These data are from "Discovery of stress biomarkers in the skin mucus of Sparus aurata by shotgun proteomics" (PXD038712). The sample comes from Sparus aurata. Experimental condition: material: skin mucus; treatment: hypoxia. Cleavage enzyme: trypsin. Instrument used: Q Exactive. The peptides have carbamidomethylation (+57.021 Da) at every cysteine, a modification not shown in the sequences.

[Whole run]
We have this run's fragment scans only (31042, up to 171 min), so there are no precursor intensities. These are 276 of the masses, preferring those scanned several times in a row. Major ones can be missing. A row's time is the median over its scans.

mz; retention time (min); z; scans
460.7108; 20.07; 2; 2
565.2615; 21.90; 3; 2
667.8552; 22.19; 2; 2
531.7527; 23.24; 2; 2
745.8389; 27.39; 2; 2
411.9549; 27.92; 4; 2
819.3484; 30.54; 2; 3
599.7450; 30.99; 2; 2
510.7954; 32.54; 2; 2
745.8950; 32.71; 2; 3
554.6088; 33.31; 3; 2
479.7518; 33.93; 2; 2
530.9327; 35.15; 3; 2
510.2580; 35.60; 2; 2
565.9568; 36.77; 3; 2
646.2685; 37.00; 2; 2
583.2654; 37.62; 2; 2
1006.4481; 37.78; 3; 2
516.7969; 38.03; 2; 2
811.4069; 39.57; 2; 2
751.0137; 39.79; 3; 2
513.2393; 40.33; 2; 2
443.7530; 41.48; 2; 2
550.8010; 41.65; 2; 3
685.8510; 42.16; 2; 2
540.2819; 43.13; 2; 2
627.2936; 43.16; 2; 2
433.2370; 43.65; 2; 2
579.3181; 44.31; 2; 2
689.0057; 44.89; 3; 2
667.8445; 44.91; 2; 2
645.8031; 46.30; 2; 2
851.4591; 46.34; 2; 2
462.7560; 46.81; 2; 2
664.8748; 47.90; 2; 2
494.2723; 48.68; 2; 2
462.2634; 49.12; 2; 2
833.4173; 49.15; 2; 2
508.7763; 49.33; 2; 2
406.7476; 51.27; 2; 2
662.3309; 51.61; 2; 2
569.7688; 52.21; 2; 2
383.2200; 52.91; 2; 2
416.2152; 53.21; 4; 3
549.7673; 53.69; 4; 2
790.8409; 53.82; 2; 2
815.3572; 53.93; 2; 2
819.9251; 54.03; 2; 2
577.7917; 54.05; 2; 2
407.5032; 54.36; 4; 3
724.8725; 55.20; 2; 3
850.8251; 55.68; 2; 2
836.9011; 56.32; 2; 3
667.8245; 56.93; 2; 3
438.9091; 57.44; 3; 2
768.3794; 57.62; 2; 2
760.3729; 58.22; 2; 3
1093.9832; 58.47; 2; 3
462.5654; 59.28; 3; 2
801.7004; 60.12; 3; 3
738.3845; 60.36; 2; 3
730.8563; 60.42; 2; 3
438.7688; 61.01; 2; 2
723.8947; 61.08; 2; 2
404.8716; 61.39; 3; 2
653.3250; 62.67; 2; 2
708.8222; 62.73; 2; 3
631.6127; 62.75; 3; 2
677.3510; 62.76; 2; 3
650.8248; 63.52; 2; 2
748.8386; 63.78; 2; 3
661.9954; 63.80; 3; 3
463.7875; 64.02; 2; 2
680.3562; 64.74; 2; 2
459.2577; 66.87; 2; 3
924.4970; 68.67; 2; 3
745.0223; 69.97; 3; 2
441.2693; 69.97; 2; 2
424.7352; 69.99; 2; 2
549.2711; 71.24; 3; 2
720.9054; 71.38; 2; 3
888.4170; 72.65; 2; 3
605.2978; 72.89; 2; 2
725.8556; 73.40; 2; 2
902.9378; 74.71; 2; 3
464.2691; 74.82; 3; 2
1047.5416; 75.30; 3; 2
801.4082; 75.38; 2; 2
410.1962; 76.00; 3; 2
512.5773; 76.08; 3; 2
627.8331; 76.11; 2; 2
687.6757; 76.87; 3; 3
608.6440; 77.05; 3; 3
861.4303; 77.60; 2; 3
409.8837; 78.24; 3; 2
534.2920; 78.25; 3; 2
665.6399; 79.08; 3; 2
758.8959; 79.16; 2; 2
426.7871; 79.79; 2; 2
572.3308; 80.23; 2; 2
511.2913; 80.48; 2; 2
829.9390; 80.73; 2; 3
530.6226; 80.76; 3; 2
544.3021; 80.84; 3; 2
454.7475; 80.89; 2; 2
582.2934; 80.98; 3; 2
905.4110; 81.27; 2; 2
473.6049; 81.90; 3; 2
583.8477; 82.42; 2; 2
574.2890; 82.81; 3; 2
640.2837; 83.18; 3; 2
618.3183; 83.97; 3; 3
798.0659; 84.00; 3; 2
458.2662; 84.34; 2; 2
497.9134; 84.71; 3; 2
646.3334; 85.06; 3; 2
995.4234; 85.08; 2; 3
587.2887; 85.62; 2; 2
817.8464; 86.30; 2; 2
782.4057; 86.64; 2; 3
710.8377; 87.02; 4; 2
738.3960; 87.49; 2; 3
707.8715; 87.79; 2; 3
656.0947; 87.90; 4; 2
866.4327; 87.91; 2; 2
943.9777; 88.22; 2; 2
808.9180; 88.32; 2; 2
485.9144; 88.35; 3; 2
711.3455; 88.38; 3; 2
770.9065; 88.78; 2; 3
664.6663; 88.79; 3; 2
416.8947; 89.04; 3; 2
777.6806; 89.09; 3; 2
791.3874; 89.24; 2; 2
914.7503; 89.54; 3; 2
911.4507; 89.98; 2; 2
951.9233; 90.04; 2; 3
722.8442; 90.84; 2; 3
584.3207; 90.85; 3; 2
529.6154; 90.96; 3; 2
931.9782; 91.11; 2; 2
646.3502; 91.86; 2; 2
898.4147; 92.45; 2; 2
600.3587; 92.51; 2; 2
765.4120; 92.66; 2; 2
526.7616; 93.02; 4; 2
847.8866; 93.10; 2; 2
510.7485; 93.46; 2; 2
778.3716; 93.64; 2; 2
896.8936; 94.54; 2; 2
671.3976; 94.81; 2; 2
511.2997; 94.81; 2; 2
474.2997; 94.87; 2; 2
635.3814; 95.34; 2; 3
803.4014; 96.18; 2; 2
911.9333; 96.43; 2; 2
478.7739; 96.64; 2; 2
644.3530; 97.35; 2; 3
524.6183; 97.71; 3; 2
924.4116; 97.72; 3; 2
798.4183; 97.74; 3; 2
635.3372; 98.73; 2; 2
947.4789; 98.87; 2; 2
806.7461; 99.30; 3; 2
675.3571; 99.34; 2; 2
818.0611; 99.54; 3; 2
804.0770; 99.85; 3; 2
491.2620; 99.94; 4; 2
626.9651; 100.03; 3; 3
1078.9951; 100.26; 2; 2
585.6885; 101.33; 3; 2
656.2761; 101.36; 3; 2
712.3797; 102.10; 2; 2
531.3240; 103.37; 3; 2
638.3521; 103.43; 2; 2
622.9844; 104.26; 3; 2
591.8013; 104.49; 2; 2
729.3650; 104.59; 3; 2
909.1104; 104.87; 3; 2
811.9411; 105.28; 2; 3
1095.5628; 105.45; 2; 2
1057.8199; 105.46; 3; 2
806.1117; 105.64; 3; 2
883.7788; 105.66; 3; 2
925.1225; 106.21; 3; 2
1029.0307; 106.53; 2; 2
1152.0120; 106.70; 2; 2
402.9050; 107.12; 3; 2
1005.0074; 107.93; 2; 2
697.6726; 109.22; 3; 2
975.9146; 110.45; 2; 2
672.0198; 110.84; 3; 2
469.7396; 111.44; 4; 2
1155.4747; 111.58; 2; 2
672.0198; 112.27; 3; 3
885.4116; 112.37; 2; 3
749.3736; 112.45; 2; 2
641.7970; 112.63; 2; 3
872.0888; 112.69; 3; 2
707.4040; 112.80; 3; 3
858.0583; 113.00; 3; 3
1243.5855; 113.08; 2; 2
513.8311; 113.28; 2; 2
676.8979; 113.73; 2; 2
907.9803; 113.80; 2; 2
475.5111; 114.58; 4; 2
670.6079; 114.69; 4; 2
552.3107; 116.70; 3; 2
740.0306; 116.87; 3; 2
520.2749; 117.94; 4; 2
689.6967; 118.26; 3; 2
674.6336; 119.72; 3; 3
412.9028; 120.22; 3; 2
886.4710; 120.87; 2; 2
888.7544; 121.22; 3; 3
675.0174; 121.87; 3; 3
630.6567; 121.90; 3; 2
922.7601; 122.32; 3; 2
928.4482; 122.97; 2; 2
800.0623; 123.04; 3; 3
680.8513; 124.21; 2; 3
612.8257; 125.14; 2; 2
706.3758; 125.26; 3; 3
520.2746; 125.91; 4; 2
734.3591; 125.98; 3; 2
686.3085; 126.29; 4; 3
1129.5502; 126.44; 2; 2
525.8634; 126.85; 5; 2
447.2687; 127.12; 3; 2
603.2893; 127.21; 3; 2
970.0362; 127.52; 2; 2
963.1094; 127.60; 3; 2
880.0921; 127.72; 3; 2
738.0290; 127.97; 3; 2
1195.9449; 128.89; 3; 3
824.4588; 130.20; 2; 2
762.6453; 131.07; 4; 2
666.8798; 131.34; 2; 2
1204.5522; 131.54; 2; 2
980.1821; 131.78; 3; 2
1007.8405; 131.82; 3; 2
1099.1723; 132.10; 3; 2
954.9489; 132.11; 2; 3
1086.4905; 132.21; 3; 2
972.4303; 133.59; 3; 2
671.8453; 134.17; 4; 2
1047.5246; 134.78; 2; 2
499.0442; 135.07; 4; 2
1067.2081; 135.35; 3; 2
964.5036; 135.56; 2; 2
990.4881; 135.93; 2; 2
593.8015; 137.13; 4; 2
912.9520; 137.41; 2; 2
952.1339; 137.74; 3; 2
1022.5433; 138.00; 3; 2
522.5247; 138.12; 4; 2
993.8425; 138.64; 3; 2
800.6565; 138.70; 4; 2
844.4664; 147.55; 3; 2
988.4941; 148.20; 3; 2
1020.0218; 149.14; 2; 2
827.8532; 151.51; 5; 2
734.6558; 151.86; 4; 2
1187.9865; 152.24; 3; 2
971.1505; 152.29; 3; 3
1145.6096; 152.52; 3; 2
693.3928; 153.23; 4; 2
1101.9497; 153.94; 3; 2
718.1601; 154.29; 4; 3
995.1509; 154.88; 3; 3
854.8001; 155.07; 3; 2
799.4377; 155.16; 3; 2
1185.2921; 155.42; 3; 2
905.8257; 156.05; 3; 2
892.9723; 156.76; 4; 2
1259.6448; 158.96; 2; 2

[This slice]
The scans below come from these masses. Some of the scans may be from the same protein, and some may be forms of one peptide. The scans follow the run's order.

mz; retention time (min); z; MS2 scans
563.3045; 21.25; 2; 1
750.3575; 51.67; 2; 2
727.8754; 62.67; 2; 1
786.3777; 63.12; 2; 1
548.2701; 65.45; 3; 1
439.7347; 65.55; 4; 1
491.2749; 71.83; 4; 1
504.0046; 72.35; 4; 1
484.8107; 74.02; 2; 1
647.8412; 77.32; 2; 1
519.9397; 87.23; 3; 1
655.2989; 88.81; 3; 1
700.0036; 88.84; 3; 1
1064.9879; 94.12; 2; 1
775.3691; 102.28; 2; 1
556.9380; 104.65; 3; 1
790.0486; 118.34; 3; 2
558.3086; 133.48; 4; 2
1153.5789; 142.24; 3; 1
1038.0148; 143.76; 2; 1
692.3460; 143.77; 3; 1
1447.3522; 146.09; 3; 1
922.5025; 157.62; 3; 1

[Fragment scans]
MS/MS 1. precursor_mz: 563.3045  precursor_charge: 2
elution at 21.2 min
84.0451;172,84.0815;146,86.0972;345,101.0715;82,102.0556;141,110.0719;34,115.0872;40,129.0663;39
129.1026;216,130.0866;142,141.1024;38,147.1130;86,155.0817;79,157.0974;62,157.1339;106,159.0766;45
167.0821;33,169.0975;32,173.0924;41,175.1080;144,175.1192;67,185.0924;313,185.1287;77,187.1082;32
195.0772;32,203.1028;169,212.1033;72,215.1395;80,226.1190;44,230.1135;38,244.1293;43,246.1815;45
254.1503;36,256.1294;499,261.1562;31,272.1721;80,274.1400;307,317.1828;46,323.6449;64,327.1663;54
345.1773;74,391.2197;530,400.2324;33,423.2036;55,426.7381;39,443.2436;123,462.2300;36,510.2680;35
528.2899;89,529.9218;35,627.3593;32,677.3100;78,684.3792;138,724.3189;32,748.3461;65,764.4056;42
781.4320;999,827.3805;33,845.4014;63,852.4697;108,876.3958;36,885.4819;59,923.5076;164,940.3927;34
Top candidate: TTAAPGVQQPR
How sure: very strong, 99%
Protein: Thyroxine-binding globulin (LOC115573568, A0A671VGV1)
Interpreted peaks: 84.0451 immonium Q-NH3, 101.0715 immonium Q, 129.1026 internal GV-CO, 141.1024 internal AP-CO, 155.0817 internal PG, 157.0974 internal GV, 169.0975 internal AP, 173.0924 internal TA, 175.1080 a2+, 175.1192 y1+, 185.0924 b2-H2O+, 203.1028 b2+, 226.1190 internal QP, 244.1293 internal TAA, 254.1503 internal PGV, 256.1294 b3-H2O+, 272.1721 y2+, 274.1400 b3+, 317.1828 a4+, 327.1663 b4-H2O+, 345.1773 b4+, 391.2197 y7++, 400.2324 y3+, 426.7381 y8++, 510.2680 internal PGVQQ, 528.2899 y4+, 627.3593 y5+, 684.3792 y6+, 764.4056 y7-NH3+, 781.4320 y7+, 852.4697 y8+, 923.5076 y9+

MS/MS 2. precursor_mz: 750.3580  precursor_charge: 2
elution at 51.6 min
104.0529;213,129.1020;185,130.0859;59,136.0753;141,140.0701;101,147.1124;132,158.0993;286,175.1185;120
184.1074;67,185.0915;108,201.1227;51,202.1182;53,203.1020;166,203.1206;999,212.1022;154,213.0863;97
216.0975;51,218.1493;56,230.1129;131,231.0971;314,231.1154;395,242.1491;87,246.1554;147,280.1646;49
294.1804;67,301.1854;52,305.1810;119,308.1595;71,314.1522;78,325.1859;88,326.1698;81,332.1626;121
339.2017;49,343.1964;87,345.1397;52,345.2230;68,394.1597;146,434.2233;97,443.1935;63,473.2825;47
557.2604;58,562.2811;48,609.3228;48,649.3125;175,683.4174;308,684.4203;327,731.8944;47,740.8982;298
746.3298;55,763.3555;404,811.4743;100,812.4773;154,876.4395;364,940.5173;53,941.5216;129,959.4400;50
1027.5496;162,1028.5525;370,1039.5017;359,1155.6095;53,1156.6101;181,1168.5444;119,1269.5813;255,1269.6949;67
Top candidate: MVTEYLNSQESAK
How sure: very strong, 99%
Protein: Staphylococcal nuclease domain-containing protein (SND1, A0A671Z3A8)
Interpreted peaks: 104.0529 immonium M, 129.1020 y1-H2O+, 130.0859 y1-NH3+, 136.0753 immonium Y, 147.1124 y1+, 201.1227 y2-NH3+, 203.1020 internal TE-CO, 203.1206 a2+, 213.0863 internal TE-H2O, 216.0975 internal SQ, 218.1493 y2+, 231.0971 internal TE, 231.1154 b2+, 305.1810 y3+, 314.1522 b3-H2O+, 332.1626 b3+, 345.1397 internal SQE, 394.1597 internal TEY, 434.2233 y4+, 443.1935 b4-H2O+, 562.2811 y5+, 649.3125 y6+, 746.3298 y7-NH3+, 763.3555 y7+, 876.4395 y8+, 1039.5017 y9+, 1168.5444 y10+, 1269.5813 y11+
Probably mixed in: QTLQSEQPLQVAR, 2+, precursor 749.40. Ions: 175.1185 y1+, 230.1129 b2+, 246.1554 y2+, 343.1964 b3+, 345.2230 y3+, 473.2825 y4+, 683.4174 y6+, 811.4743 y7+, 940.5173 y8+, 1027.5496 y9+, 1155.6095 y10+

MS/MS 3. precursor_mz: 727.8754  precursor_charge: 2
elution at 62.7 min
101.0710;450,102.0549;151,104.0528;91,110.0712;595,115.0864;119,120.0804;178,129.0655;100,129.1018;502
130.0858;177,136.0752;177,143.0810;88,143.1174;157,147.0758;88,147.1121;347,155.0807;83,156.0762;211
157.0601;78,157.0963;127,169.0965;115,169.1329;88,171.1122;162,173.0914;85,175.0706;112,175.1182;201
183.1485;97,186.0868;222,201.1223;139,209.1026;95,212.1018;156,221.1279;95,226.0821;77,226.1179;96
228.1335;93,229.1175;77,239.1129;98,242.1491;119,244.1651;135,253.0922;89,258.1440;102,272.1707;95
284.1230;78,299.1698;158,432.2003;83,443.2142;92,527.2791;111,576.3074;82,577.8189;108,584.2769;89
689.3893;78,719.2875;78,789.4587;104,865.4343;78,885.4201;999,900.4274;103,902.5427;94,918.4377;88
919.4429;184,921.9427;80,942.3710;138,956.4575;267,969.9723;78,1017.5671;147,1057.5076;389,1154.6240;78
Top candidate: VGLQTAPNELCPR
How sure: very strong, 99%
Protein: E3 ubiquitin-protein ligase (UBR1, A0A671W4F3)
Interpreted peaks: 101.0710 immonium Q, 102.0549 immonium E, 129.1018 a2+, 157.0963 b2+, 175.1182 y1+, 272.1707 y2+, 299.1698 internal GLQ, 432.2003 y3+, 443.2142 y7++, 584.2769 y10-H2O++, 885.4201 y7+, 956.4575 y8+, 1057.5076 y9+

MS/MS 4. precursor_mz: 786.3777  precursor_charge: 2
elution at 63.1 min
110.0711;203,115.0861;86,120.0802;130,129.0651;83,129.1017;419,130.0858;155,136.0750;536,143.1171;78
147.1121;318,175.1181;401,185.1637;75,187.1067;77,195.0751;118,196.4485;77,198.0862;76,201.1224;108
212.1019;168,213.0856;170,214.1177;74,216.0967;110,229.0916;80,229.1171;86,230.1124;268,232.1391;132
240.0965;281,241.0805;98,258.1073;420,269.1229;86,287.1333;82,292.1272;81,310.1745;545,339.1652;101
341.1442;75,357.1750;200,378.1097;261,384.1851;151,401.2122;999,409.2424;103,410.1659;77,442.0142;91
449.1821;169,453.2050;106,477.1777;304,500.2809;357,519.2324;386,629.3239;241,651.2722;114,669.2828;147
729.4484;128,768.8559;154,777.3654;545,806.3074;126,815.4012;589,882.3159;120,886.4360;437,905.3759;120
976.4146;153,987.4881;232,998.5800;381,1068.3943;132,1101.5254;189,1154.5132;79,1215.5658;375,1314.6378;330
Top candidate: QEVNNTAWEVPER
How sure: very strong, 99%
Protein: mitogen-activated protein kinase (MAPK12, A0A671TJN3)
Interpreted peaks: 175.1181 y1+, 198.0862 internal NT-H2O, 201.1224 internal EV-CO, 214.1177 internal VN, 216.0967 internal NT, 229.0916 internal NN, 229.1171 internal EV, 230.1124 a2+, 240.0965 b2-H2O+, 241.0805 b2-NH3+, 258.1073 b2+, 287.1333 y2-NH3+, 339.1652 b3-H2O+, 357.1750 b3+, 384.1851 y3-NH3+, 401.2122 y3+, 453.2050 b4-H2O+, 500.2809 y4+, 629.3239 y5+, 669.2828 b6-NH3+, 777.3654 prec-H2O++, 815.4012 y6+, 886.4360 y7+, 987.4881 y8+, 1101.5254 y9+, 1154.5132 b10-NH3+, 1215.5658 y10+, 1314.6378 y11+

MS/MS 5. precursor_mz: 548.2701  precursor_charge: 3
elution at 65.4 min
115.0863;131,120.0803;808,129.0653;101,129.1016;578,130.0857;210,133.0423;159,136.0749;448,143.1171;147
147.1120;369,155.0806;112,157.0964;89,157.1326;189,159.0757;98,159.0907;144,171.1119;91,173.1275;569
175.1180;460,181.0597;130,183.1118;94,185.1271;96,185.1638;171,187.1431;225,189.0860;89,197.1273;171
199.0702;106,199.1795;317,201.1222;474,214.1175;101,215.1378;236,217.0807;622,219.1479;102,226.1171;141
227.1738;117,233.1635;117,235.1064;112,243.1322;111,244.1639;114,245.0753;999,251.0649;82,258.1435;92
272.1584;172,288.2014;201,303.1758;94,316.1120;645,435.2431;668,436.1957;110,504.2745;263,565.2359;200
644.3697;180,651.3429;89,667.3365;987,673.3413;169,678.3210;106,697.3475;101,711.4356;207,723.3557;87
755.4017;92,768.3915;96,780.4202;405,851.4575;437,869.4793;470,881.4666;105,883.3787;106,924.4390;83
Top candidate: LEEGFESALKDYNK
How sure: strong, 90%
Protein: Dynein axonemal heavy chain 11 (DNAH11, A0A671UKR5)
Interpreted peaks: 120.0803 immonium F, 129.1016 y1-H2O+, 130.0857 y1-NH3+, 136.0749 immonium Y, 147.1120 y1+, 215.1378 a2+, 243.1322 b2+, 272.1584 internal SAL, 316.1120 internal EEG, 667.3365 y5+, 780.4202 y6+, 851.4575 y7+

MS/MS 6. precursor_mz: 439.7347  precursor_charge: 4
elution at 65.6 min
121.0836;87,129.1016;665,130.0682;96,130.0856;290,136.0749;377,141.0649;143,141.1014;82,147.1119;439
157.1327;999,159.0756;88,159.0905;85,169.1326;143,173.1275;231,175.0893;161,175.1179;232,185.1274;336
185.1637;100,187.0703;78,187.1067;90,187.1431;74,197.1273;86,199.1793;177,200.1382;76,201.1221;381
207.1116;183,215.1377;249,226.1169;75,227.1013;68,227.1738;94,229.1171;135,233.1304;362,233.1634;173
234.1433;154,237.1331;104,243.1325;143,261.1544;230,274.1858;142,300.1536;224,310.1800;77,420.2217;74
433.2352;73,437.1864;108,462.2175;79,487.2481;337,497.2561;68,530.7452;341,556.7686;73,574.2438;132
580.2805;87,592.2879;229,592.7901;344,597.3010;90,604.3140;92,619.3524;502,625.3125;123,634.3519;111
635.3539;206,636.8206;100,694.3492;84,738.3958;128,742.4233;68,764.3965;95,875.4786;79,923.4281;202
Top candidate: ALADILVHGGGHQPENK
How sure: very strong, 99%
Protein: Rho GTPase activating protein 12a (LOC115573374, A0A671X3X5)
Interpreted peaks: 129.1016 y1-H2O+, 130.0856 y1-NH3+, 147.1119 y1+, 157.1327 a2+, 185.1274 b2+, 261.1544 y2+, 300.1536 internal LAD, 462.2175 y9++, 487.2481 y4+, 530.7452 y10++, 580.2805 y11++, 597.3010 y5-H2O+, 636.8206 y12++, 923.4281 y9+

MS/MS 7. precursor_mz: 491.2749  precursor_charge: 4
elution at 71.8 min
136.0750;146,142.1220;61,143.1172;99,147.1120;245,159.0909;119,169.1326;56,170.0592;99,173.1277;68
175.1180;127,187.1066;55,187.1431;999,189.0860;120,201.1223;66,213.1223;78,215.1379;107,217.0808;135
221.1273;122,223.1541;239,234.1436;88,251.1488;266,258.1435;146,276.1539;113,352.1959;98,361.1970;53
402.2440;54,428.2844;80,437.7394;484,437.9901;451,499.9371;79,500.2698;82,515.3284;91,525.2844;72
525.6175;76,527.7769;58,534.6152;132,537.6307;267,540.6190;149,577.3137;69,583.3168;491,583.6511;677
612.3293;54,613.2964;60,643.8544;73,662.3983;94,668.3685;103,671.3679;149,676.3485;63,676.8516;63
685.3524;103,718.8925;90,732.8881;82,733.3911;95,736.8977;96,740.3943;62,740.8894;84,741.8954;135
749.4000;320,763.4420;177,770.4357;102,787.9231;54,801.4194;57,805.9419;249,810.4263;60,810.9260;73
Top candidate: TIHLSSIRPPRIEGEEK
How sure: strong, 90%
Protein: Staphylococcal nuclease domain-containing protein (SND1, A0A671Z3A8)
Interpreted peaks: 147.1120 y1+, 187.1431 a2+, 215.1379 b2+, 258.1435 y2-H2O+, 276.1539 y2+, 352.1959 b3+, 437.7394 y15++++, 437.9901 y15++++ isotope, 499.9371 y13+++, 500.2698 y13+++ isotope, 527.7769 y9++, 537.6307 y14+++, 583.3168 y15+++, 583.6511 y15+++ isotope, 740.3943 y13-H2O++, 740.8894 y13-NH3++, 749.4000 y13++, 770.4357 b14-H2O++, 805.9419 y14++

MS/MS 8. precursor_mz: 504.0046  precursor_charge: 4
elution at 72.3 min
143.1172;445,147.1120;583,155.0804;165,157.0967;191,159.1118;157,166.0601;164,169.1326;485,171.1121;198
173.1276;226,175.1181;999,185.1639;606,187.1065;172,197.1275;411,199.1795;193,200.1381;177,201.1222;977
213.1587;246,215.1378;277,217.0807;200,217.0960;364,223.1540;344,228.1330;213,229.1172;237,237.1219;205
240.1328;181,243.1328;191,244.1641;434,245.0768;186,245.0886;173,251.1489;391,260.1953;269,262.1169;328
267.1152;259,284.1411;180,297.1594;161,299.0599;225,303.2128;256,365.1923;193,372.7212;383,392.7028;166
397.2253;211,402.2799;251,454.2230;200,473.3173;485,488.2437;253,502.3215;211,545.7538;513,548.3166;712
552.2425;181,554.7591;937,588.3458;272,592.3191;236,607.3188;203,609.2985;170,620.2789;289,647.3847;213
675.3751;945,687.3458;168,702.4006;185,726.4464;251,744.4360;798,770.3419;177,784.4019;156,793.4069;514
Top candidate: HLNLEYHSNMVSDAVKR
How sure: very strong, 99%
Protein: Isocitrate dehydrogenase [NAD] subunit, mitochondrial (IDH3B, A0A671UD41)
Interpreted peaks: 175.1181 y1+, 223.1540 a2+, 251.1489 b2+, 303.2128 y2+, 365.1923 b3+, 402.2799 y3+, 454.2230 b7++, 473.3173 y4+, 545.7538 b9-H2O++, 554.7591 b9++, 588.3458 y5+, 607.3188 b5+, 620.2789 b10++, 675.3751 y6+

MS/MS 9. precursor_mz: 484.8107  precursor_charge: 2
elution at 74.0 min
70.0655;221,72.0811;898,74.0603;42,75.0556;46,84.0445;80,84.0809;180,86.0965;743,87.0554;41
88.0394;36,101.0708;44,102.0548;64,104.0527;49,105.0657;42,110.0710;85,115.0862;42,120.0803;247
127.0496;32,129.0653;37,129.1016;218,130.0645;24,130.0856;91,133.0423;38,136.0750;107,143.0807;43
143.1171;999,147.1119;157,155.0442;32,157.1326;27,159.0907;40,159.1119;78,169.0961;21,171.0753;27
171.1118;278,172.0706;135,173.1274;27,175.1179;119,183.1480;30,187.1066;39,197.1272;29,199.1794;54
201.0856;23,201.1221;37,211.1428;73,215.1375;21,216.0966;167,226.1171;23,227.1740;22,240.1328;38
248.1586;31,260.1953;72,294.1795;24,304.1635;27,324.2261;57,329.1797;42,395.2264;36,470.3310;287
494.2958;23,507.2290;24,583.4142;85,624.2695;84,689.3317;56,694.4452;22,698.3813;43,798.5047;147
Top candidate: AVSQIPLLK
How sure: very strong, 99%
Protein: Ubiquitin-fold modifier-conjugating enzyme 1 (UFC1, A0A671VRQ1)
Interpreted peaks: 70.0655 immonium P, 72.0811 immonium V, 84.0445 immonium Q-NH3, 84.0809 immonium K-NH3, 86.0965 immonium L/I, 101.0708 immonium Q, 129.1016 y1-H2O+, 130.0856 y1-NH3+, 143.1171 a2+, 147.1119 y1+, 159.1119 internal VS-CO, 169.0961 internal VS-H2O, 171.1118 b2+, 183.1480 internal IP-CO, 187.1066 internal VS, 199.1794 internal LL-CO, 211.1428 internal IP, 216.0966 internal SQ, 227.1740 internal LL, 240.1328 b3-H2O+, 260.1953 y2+, 324.2261 internal IPL, 329.1797 internal SQI, 470.3310 y4+, 583.4142 y5+, 694.4452 y6-NH3+, 798.5047 y7+

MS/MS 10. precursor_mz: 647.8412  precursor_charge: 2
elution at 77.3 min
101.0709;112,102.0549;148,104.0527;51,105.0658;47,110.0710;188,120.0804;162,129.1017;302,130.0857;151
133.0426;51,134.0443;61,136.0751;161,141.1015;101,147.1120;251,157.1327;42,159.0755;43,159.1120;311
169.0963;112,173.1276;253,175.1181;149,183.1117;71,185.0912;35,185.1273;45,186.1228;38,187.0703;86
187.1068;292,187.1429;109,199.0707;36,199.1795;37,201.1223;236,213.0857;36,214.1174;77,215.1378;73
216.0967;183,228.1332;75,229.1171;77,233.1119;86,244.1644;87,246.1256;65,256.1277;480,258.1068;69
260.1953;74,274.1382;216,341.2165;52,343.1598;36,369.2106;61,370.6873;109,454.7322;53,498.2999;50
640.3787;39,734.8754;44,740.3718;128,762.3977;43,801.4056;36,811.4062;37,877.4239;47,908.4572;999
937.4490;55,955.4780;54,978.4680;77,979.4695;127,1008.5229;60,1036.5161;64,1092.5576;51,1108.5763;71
Top candidate: SVSIPAPAYYAR
How sure: very strong, 99%
Protein: Protein argonaute-4 (EIF2C4, A0A671VC32)
Interpreted peaks: 136.0751 immonium Y, 159.1120 a2+, 169.0963 b2-H2O+, 173.1276 internal SI-CO, 175.1181 y1+, 183.1117 internal SI-H2O, 187.1068 b2+, 201.1223 internal SI, 256.1277 b3-H2O+, 274.1382 b3+, 369.2106 b4-H2O+, 370.6873 y6++, 454.7322 y8++, 740.3718 y6+, 811.4062 y7+, 908.4572 y8+, 1108.5763 y10+

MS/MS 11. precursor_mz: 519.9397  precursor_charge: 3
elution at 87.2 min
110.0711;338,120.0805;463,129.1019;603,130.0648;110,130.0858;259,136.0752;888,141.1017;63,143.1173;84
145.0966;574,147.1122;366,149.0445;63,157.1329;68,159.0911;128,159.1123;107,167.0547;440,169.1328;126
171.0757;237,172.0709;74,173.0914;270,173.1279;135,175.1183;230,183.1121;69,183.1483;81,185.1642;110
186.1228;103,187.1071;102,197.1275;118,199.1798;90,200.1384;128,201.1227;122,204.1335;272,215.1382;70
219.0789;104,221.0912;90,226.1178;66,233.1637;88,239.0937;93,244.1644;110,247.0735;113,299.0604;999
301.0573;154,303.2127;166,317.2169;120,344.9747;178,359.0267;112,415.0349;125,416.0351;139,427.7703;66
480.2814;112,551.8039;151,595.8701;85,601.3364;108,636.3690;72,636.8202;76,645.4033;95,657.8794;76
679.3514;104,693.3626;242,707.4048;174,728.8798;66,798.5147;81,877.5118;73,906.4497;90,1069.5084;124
Top candidate: TALGREYGMVYLGK
How sure: very strong, 98%
Protein: Staphylococcal nuclease domain-containing protein (SND1, A0A671Z3A8)
Interpreted peaks: 129.1019 y1-H2O+, 130.0858 y1-NH3+, 136.0752 immonium Y, 145.0966 a2+, 147.1122 y1+, 159.1123 y3++, 173.0914 b2+, 186.1228 y2-H2O+, 187.1071 y2-NH3+, 204.1335 y2+, 317.2169 y3+, 480.2814 y4+, 636.8202 y11++, 693.3626 y12++, 728.8798 y13++

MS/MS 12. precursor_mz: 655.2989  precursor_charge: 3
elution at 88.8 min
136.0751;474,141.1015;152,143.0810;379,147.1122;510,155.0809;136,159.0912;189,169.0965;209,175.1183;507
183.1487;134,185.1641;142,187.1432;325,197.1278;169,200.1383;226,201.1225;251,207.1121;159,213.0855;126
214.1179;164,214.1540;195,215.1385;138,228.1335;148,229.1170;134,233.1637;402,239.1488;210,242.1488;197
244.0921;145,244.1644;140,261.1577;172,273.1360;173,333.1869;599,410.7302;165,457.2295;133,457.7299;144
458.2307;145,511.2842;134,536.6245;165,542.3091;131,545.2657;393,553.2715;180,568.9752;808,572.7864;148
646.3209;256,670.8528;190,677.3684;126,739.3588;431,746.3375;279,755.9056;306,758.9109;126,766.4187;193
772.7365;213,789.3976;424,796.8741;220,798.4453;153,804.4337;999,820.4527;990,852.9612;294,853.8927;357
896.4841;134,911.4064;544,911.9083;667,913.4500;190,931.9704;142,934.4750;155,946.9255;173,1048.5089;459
Top candidate: AADNDWFRLESNPDGTR
How sure: very strong, 99%
Protein: Ubiquitin-fold modifier-conjugating enzyme 1 (UFC1, A0A671VRQ1)
Interpreted peaks: 143.0810 b2+, 159.0912 immonium W, 175.1183 y1+, 273.1360 y5++, 333.1869 y3+, 545.2657 y5+, 572.7864 y10++, 646.3209 y11++, 739.3588 y12++, 746.3375 y7+, 796.8741 y13++, 853.8927 y14++, 911.4064 y15++, 911.9083 y15++ isotope, 946.9255 y16++

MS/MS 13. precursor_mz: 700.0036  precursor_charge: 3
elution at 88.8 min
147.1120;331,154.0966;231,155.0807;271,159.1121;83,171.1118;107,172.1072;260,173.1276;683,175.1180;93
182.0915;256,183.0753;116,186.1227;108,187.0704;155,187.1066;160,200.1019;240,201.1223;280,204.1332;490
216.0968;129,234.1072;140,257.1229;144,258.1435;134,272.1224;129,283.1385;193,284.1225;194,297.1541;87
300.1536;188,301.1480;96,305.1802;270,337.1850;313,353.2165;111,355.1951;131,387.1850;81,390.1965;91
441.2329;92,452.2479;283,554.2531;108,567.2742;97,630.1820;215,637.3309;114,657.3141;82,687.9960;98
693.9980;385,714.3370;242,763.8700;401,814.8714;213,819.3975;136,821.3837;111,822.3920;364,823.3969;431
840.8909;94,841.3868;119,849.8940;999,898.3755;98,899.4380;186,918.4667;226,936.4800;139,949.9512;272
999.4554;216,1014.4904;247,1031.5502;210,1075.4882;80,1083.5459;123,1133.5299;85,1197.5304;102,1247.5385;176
Top candidate: QATVGDVNTGRPGMFDFTGK
How sure: very strong, 99%
Protein: Acyl-CoA-binding protein (DBI, A0A671VIW1)
Interpreted peaks: 147.1120 y1+, 155.0807 internal PG, 172.1072 a2+, 173.1276 internal TV-CO, 182.0915 b2-H2O+, 183.0753 b2-NH3+, 186.1227 y2-H2O+, 187.1066 y2-NH3+, 200.1019 b2+, 201.1223 internal TV, 204.1332 y2+, 216.0968 internal NT, 258.1435 internal TVG, 272.1224 internal VGD, 283.1385 b3-H2O+, 284.1225 b3-NH3+, 301.1480 b3+, 305.1802 y3+, 452.2479 y4+, 554.2531 b6-H2O+, 567.2742 y5+, 657.3141 y12++, 693.9980 prec-H2O+++, 714.3370 y6+, 763.8700 y14++, 814.8714 b16-H2O++, 821.3837 y15++, 840.8909 y16-H2O++, 841.3868 y16-NH3++, 849.8940 y16++, 949.9512 y18++, 999.4554 y9+

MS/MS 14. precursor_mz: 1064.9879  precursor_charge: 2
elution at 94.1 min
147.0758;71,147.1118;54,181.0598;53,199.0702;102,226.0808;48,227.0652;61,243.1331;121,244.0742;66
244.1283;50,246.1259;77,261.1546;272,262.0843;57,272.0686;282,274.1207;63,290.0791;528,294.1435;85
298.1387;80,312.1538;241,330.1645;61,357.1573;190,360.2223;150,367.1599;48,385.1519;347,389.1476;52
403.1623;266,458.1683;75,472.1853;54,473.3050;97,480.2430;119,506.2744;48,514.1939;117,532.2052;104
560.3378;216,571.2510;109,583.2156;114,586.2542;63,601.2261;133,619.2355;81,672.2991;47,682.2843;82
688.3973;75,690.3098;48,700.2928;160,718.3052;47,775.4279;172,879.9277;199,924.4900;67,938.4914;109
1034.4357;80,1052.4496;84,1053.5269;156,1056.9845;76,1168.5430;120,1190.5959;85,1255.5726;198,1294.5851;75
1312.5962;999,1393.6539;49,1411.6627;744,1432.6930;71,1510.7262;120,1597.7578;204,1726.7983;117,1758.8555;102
Top candidate: ECIESVVGSDDYSQSLVNK
How sure: very strong, 99%
Protein: Dynein light chain Tctex-type 1 (DYNLT3, A0A671Z065)
Interpreted peaks: 147.1118 y1+, 243.1331 internal IE, 244.1283 y2-NH3+, 246.1259 internal CI-CO, 261.1546 y2+, 262.0843 a2+, 272.0686 b2-H2O+, 274.1207 internal CI, 290.0791 b2+, 312.1538 internal IES-H2O, 330.1645 internal IES, 360.2223 y3+, 385.1519 b3-H2O+, 403.1623 b3+, 473.3050 y4+, 514.1939 b4-H2O+, 532.2052 b4+, 560.3378 y5+, 601.2261 b5-H2O+, 619.2355 b5+, 688.3973 y6+, 690.3098 a6+, 700.2928 b6-H2O+, 718.3052 b6+, 775.4279 y7+, 938.4914 y8+, 1168.5430 y10+, 1255.5726 y11+, 1294.5851 y12-H2O+, 1312.5962 y12+, 1393.6539 y13-H2O+, 1411.6627 y13+, 1510.7262 y14+, 1597.7578 y15+, 1726.7983 y16+

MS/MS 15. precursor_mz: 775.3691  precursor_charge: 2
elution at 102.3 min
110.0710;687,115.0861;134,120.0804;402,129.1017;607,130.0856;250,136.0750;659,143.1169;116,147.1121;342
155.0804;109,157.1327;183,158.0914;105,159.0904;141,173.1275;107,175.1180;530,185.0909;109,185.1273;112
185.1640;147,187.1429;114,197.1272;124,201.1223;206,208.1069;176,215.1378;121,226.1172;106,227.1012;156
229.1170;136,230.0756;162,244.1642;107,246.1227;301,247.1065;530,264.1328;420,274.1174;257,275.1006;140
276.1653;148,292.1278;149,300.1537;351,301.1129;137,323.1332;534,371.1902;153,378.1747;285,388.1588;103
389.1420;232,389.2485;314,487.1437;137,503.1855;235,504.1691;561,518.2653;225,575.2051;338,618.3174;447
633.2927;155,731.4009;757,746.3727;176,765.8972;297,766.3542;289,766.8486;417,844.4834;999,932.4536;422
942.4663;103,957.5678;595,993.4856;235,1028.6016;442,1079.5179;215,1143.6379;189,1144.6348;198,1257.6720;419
Top candidate: QPNMFWIDSQQR
How sure: strong, 90%
Protein: Exosome complex component RRP40 (TGFBI, A0A671U897)
Interpreted peaks: 120.0804 immonium F, 158.0914 y1-NH3+, 159.0904 immonium W, 175.1180 y1+, 208.1069 b2-H2O+, 226.1172 b2+, 323.1332 b3-NH3+, 518.2653 y4+, 633.2927 y5+, 746.3727 y6+, 766.3542 prec-H2O++, 766.8486 prec-NH3++, 932.4536 y7+, 1079.5179 y8+
Probably mixed in: QYNDALLINDTLR, 2+, precursor 774.90. Ions: 292.1278 b2+, 389.2485 y3+, 618.3174 y5+, 731.4009 y6+, 844.4834 y7+, 957.5678 y8+, 1028.6016 y9+, 1143.6379 y10+, 1257.6720 y11+

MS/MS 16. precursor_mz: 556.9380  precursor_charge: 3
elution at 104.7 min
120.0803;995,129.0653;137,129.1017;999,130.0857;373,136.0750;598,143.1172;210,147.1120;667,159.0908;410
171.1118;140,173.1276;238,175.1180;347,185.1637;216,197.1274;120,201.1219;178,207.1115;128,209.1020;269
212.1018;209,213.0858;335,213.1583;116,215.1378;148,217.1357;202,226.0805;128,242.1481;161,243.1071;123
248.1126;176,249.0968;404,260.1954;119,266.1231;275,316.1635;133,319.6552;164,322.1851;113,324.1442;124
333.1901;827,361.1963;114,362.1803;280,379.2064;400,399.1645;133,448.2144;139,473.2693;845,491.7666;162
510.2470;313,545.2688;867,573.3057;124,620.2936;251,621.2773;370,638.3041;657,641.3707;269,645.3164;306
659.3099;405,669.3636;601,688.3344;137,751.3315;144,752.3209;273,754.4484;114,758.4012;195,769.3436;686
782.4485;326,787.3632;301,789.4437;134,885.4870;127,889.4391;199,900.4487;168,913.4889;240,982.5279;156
Top candidate: QHIMQMLQNPDWK
How sure: very strong, 99%
Protein: Karyopherin (importin) beta 3 (IPO5, A0A671UIE3)
Interpreted peaks: 129.1017 y1-H2O+, 130.0857 y1-NH3+, 147.1120 y1+, 159.0908 immonium W, 212.1018 internal NP, 213.0858 internal PD, 242.1481 internal LQ, 243.1071 internal QN, 248.1126 b2-H2O+, 249.0968 b2-NH3+, 266.1231 b2+, 316.1635 y2-NH3+, 319.6552 b5++, 333.1901 y2+, 361.1963 b3-H2O+, 362.1803 b3-NH3+, 379.2064 b3+, 399.1645 internal PDW, 448.2144 y3+, 510.2470 b4+, 545.2688 y4+, 620.2936 b5-H2O+, 621.2773 b5-NH3+, 638.3041 b5+, 659.3099 y5+, 751.3315 b6-H2O+, 752.3209 b6-NH3+, 769.3436 b6+, 787.3632 y6+, 900.4487 y7+

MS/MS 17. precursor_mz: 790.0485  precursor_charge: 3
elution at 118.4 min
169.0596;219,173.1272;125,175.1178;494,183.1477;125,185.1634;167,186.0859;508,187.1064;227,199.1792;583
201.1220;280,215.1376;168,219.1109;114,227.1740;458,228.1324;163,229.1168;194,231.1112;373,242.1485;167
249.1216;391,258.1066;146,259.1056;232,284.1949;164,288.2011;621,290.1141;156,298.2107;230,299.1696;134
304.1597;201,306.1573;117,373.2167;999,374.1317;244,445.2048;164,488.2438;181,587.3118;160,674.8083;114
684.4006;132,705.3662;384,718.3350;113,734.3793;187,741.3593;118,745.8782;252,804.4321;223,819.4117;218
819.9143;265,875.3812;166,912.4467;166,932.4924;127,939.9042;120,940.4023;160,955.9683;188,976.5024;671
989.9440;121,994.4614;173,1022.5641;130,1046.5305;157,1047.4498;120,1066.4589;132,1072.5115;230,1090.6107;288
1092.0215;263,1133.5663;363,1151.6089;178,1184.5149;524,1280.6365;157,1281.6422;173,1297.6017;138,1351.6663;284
Top candidate: GQGGGTSWFGGGQSKPEFTVDLR
How sure: strong, 90%
Protein: Rho GTPase activating protein 12a (LOC115573374, A0A671X3X5)
Interpreted peaks: 169.0596 b2-NH3+, 175.1178 y1+, 186.0859 b2+, 288.2011 y2+, 587.3118 y10-H2O++, 745.8782 y14++, 819.4117 y15++, 819.9143 y15++ isotope, 912.4467 y16++, 955.9683 y17++, 976.5024 y8+, 1092.0215 y21++

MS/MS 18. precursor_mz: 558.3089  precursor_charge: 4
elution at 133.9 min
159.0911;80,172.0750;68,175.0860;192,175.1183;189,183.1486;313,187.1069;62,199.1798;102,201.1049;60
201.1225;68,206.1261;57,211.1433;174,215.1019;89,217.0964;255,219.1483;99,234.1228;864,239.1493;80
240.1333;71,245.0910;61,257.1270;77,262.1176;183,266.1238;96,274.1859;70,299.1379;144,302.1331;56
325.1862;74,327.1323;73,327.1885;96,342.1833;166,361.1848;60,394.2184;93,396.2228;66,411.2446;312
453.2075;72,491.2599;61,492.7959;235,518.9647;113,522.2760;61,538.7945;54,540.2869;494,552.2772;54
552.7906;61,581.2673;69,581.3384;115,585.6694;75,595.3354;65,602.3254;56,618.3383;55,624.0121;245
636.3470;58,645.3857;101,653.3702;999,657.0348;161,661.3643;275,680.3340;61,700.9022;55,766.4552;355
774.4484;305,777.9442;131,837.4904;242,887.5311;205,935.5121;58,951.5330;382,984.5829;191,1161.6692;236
Top candidate: NFVDSLHQKPINAIIEHVR
How sure: very strong, 99%
Protein: Staphylococcal nuclease domain-containing protein (SND1, A0A671Z3A8)
Interpreted peaks: 175.1183 y1+, 183.1486 internal PI-CO, 187.1069 internal VD-CO, 201.1225 internal SL, 206.1261 y3++, 211.1433 internal PI, 215.1019 internal VD, 234.1228 a2+, 245.0910 b2-NH3+, 262.1176 b2+, 266.1238 internal HQ, 274.1859 y2+, 302.1331 internal VDS, 325.1862 internal PIN, 327.1885 y5++, 361.1848 b3+, 394.2184 y3-NH3+, 396.2228 internal PINA, 411.2446 y3+, 453.2075 internal DSLH, 518.9647 y13+++, 522.2760 y4-H2O+, 540.2869 y4+, 581.3384 y10++, 585.6694 y15+++, 624.0121 y16+++, 636.3470 y5-NH3+, 645.3857 y11++, 653.3702 y5+, 657.0348 y17+++, 700.9022 y12-NH3++, 766.4552 y6+, 777.9442 y13++, 837.4904 y7+, 935.5121 y16++, 951.5330 y8+, 1161.6692 y10+

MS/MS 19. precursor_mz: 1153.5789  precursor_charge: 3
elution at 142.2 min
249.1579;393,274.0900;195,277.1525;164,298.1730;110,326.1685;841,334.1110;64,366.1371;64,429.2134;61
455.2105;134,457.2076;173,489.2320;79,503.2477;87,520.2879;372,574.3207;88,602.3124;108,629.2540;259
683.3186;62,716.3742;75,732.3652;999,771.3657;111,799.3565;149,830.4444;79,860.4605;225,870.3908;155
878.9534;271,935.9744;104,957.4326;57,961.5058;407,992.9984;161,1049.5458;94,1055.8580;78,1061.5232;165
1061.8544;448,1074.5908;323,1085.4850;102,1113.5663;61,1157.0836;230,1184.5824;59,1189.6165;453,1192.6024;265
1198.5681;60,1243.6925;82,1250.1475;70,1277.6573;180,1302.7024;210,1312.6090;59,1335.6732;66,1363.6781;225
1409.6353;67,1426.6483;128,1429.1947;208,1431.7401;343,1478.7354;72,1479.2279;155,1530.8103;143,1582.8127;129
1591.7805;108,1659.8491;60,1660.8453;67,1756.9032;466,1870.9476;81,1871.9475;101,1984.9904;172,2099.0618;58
Top candidate: YLPEVMGDGLASQINNPEVEIDITKPDMTIR
How sure: very strong, 99%
Protein: Glypican-1 (GPC1, A0A671XN67)
Interpreted peaks: 249.1579 a2+, 277.1525 b2+, 326.1685 internal PEV, 455.2105 internal PEVE, 457.2076 internal PEVM, 503.2477 b4+, 520.2879 y4+, 574.3207 a5+, 602.3124 b5+, 629.2540 internal PEVMGD, 683.3186 internal PEVEID, 716.3742 y12++, 732.3652 y6+, 860.4605 y7+, 878.9534 y15++, 935.9744 y16++, 961.5058 y8+, 992.9984 y17++, 1049.5458 y18++, 1061.5232 y29+++, 1061.8544 y29+++ isotope, 1074.5908 y9+, 1113.5663 y19++, 1157.0836 y20++, 1189.6165 y10+, 1192.6024 y21++, 1277.6573 y23++, 1302.7024 y11+, 1363.6781 y25++, 1429.1947 y26++, 1431.7401 y12+, 1478.7354 y27++, 1479.2279 y27++ isotope, 1530.8103 y13+, 1591.7805 y29++, 1659.8491 y14+, 1660.8453 y14+ isotope, 1756.9032 y15+, 1870.9476 y16+, 1871.9475 y16+ isotope, 1984.9904 y17+

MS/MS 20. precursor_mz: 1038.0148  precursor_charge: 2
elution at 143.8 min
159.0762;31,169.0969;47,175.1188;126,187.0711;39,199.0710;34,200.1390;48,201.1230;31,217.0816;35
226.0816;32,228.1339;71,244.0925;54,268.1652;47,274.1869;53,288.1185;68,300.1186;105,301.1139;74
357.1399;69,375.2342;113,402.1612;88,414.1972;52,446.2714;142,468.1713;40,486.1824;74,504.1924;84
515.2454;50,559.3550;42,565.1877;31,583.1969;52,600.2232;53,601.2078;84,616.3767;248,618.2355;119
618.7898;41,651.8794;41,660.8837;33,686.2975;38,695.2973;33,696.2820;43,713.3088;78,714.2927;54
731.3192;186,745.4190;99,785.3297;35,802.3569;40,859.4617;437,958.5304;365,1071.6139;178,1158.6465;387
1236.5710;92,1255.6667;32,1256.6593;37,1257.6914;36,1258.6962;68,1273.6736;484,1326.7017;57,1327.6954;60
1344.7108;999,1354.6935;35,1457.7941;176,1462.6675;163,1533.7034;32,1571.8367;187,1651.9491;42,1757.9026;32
Top candidate: DTTGENIADSLVNEGLATVR
How sure: very strong, 99%
Protein: Staphylococcal nuclease domain-containing protein (SND1, A0A671Z3A8)
Interpreted peaks: 159.0762 internal TG, 175.1188 y1+, 187.0711 internal GE, 199.0710 b2-H2O+, 200.1390 internal NI-CO, 201.1230 internal SL, 217.0816 b2+, 226.0816 internal EN-H2O, 228.1339 internal NI, 244.0925 internal EN, 274.1869 y2+, 288.1185 internal TGE, 300.1186 b3-H2O+, 301.1139 internal GEN, 357.1399 b4-H2O+, 375.2342 y3+, 402.1612 internal TGEN, 414.1972 internal GENI, 446.2714 y4+, 486.1824 b5-H2O+, 504.1924 b5+, 559.3550 y5+, 600.2232 b6-H2O+, 601.2078 b6-NH3+, 616.3767 y6+, 618.2355 b6+, 713.3088 b7-H2O+, 714.2927 b7-NH3+, 731.3192 b7+, 745.4190 y7+, 785.3297 b8-NH3+, 802.3569 b8+, 859.4617 y8+, 958.5304 y9+, 1071.6139 y10+, 1158.6465 y11+, 1255.6667 y12-H2O+, 1256.6593 y12-H2O+ isotope, 1273.6736 y12+, 1326.7017 y13-H2O+, 1327.6954 y13-H2O+ isotope, 1344.7108 y13+, 1457.7941 y14+, 1571.8367 y15+, 1757.9026 y17+

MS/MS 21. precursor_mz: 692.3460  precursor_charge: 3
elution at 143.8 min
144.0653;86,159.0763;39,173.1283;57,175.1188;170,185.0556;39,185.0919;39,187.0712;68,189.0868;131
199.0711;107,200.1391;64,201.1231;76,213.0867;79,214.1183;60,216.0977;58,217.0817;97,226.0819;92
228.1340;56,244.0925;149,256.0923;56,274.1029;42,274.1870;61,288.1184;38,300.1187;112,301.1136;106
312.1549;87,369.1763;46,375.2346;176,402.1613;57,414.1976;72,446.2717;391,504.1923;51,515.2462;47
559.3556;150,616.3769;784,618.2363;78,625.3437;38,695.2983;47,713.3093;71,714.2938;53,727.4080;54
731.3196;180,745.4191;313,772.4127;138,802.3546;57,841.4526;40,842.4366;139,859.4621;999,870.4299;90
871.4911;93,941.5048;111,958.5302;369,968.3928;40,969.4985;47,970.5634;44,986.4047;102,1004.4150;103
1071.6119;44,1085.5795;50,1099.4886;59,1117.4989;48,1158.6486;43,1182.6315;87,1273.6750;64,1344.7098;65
Same neutral mass as scan 20, in a different charge state and at about the same time. Recurring here: that scan's y6+, y7+, y8+, y9+, y10+, y11+, y12+ and y13+.
Top candidate: DTTGENIADSLVNEGLATVR
How sure: very strong, 99%
Protein: Staphylococcal nuclease domain-containing protein (SND1, A0A671Z3A8)
Interpreted peaks: 159.0763 internal TG, 173.1283 internal SL-CO, 175.1188 y1+, 187.0712 internal GE, 189.0868 a2+, 199.0711 b2-H2O+, 200.1391 internal NI-CO, 201.1231 internal SL, 214.1183 internal VN, 216.0977 internal EN-CO, 217.0817 b2+, 226.0819 internal EN-H2O, 228.1340 internal NI, 244.0925 internal EN, 256.0923 internal ADS-H2O, 274.1029 internal ADS, 274.1870 y2+, 288.1184 internal TGE, 300.1187 b3-H2O+, 301.1136 internal GEN, 375.2346 y3+, 402.1613 internal TGEN, 414.1976 internal GENI, 446.2717 y4+, 504.1923 b5+, 559.3556 y5+, 616.3769 y6+, 618.2363 b6+, 713.3093 b7-H2O+, 714.2938 b7-NH3+, 727.4080 y7-H2O+, 731.3196 b7+, 745.4191 y7+, 802.3546 b8+, 841.4526 y8-H2O+, 842.4366 y8-NH3+, 859.4621 y8+, 941.5048 y9-NH3+, 958.5302 y9+, 986.4047 b10-H2O+, 1004.4150 b10+, 1071.6119 y10+, 1099.4886 b11-H2O+, 1117.4989 b11+, 1158.6486 y11+, 1273.6750 y12+, 1344.7098 y13+
Probably mixed in: TTPDVVFVFGFR, 2+, precursor 692.87. Ions: 625.3437 y5+, 772.4127 y6+, 1085.5795 y9+, 1182.6315 y10+

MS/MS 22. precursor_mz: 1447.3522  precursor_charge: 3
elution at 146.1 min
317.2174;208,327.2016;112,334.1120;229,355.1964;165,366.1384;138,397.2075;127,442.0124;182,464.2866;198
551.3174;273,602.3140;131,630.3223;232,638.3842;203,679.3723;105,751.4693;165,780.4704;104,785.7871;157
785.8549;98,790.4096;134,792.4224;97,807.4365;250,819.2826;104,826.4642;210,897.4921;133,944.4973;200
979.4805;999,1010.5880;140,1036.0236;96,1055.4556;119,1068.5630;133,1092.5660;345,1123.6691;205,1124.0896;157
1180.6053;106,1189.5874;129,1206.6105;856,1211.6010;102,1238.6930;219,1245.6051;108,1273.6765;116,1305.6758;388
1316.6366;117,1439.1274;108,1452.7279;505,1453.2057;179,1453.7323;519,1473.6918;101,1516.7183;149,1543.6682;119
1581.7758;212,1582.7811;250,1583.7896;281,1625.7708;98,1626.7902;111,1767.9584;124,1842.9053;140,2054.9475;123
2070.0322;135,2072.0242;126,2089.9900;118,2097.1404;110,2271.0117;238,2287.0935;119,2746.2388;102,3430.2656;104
Top candidate: TASIKPEVALLDTQDMENISEDDGWEFVNLGDQQSFGIK
How sure: very strong, 99%
Protein: Karyopherin (importin) beta 3 (IPO5, A0A671UIE3)
Interpreted peaks: 317.2174 y3+, 327.2016 internal VNL, 355.1964 b4-H2O+, 397.2075 internal PEVA, 464.2866 y4+, 551.3174 y5+, 679.3723 y6+, 790.4096 y7-NH3+, 807.4365 y7+, 826.4642 b8+, 897.4921 b9+, 979.4805 y9+, 1010.5880 b10+, 1092.5660 y10+, 1123.6691 b11+, 1189.5874 y11-NH3+, 1206.6105 y11+, 1238.6930 b12+, 1305.6758 y12+, 1452.7279 y13+, 1453.7323 y13+ isotope, 1581.7758 y14+, 1582.7811 y14+ isotope, 1583.7896 y14+ 2nd isotope, 1842.9053 b17+, 2054.9475 y18+, 2070.0322 b19+, 2271.0117 y20+

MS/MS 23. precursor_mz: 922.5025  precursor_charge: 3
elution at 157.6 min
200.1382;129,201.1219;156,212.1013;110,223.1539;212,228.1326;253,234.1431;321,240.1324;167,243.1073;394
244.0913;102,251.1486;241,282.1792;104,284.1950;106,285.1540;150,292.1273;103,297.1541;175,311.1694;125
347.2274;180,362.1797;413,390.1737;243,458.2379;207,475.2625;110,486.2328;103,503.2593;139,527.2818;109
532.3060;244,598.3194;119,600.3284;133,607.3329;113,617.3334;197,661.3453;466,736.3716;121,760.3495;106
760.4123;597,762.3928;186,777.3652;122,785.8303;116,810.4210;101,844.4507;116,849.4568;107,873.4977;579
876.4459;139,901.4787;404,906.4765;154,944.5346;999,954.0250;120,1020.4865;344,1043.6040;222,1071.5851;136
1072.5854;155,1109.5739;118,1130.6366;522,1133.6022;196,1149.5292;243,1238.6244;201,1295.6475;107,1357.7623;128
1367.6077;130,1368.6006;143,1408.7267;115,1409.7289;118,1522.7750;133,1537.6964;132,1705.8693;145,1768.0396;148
Top candidate: AGNFIGWLHIEGLNLSVALVENALSK
How sure: very strong, 99%
Protein: Staphylococcal nuclease domain-containing protein (SND1, A0A671Z3A8)
Interpreted peaks: 200.1382 internal LN-CO, 201.1219 y4-NH3++, 223.1539 internal LH-CO, 228.1326 internal LN, 234.1431 y2+, 243.1073 b3+, 244.0913 internal EN, 251.1486 internal LH, 284.1950 internal VAL, 285.1540 internal GLN, 347.2274 y3+, 362.1797 a4+, 390.1737 b4+, 475.2625 a5+, 486.2328 b5-NH3+, 503.2593 b5+, 532.3060 y5+, 661.3453 y6+, 760.4123 y7+, 873.4977 y8+, 944.5346 y9+, 954.0250 y18++, 1043.6040 y10+, 1109.5739 b10+, 1130.6366 y11+, 1238.6244 b11+, 1295.6475 b12+, 1357.7623 y13+, 1408.7267 b13+, 1409.7289 b13+ isotope, 1522.7750 b14+, 1705.8693 b16-NH3+

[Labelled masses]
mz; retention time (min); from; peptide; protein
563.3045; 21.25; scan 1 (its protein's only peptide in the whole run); TTAAPGVQQPR; Thyroxine-binding globulin (A0A671VGV1) (rests on one peptide)
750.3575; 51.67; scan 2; MVTEYLNSQESAK; SND1
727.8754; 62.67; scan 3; VGLQTAPNELCPR; UBR1
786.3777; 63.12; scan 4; QEVNNTAWEVPER; MAPK12
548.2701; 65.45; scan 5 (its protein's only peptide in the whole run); LEEGFESALKDYNK; DNAH11 (rests on one peptide)
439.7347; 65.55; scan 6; ALADILVHGGGHQPENK; Rho GTPase activating protein 12a (A0A671X3X5)
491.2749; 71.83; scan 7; TIHLSSIRPPRIEGEEK; SND1
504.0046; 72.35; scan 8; HLNLEYHSNMVSDAVKR; IDH3B
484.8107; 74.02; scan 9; AVSQIPLLK; UFC1
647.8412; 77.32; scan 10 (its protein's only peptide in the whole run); SVSIPAPAYYAR; EIF2C4 (rests on one peptide)
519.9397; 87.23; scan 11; TALGREYGMVYLGK; SND1
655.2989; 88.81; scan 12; AADNDWFRLESNPDGTR; UFC1
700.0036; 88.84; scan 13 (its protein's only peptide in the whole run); QATVGDVNTGRPGMFDFTGK; DBI (rests on one peptide)
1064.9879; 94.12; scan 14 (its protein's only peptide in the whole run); ECIESVVGSDDYSQSLVNK; DYNLT3 (rests on one peptide)
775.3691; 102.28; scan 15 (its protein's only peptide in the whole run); QPNMFWIDSQQR; TGFBI (rests on one peptide)
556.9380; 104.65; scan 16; QHIMQMLQNPDWK; IPO5
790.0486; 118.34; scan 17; GQGGGTSWFGGGQSKPEFTVDLR; Rho GTPase activating protein 12a (A0A671X3X5)
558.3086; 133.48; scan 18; NFVDSLHQKPINAIIEHVR; SND1
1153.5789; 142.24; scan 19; YLPEVMGDGLASQINNPEVEIDITKPDMTIR; GPC1
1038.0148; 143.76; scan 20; DTTGENIADSLVNEGLATVR; SND1
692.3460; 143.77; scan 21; DTTGENIADSLVNEGLATVR; SND1
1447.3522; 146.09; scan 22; TASIKPEVALLDTQDMENISEDDGWEFVNLGDQQSFGIK; IPO5
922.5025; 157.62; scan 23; AGNFIGWLHIEGLNLSVALVENALSK; SND1

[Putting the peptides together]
- Scans 2, 7, 11, 18, 20, 21 and 23: 6 peptides of Staphylococcal nuclease domain-containing protein (SND1, A0A671Z3A8). These scans cover residues 102-135, 185-203, 367-383, 605-630 and 875-887 of its 911 residues.
- Scans 6 and 17: 2 peptides of Rho GTPase activating protein 12a (LOC115573374, A0A671X3X5). These scans cover residues 161-177 and 549-571 of its 892 residues.
- Scans 9 and 12: 2 peptides of Ubiquitin-fold modifier-conjugating enzyme 1 (UFC1, A0A671VRQ1). These scans cover residues 9-17 and 48-64 of its 171 residues.
- Scans 16 and 22: 2 peptides of Karyopherin (importin) beta 3 (IPO5, A0A671UIE3). These scans cover residues 362-374 and 634-672 of its 1099 residues.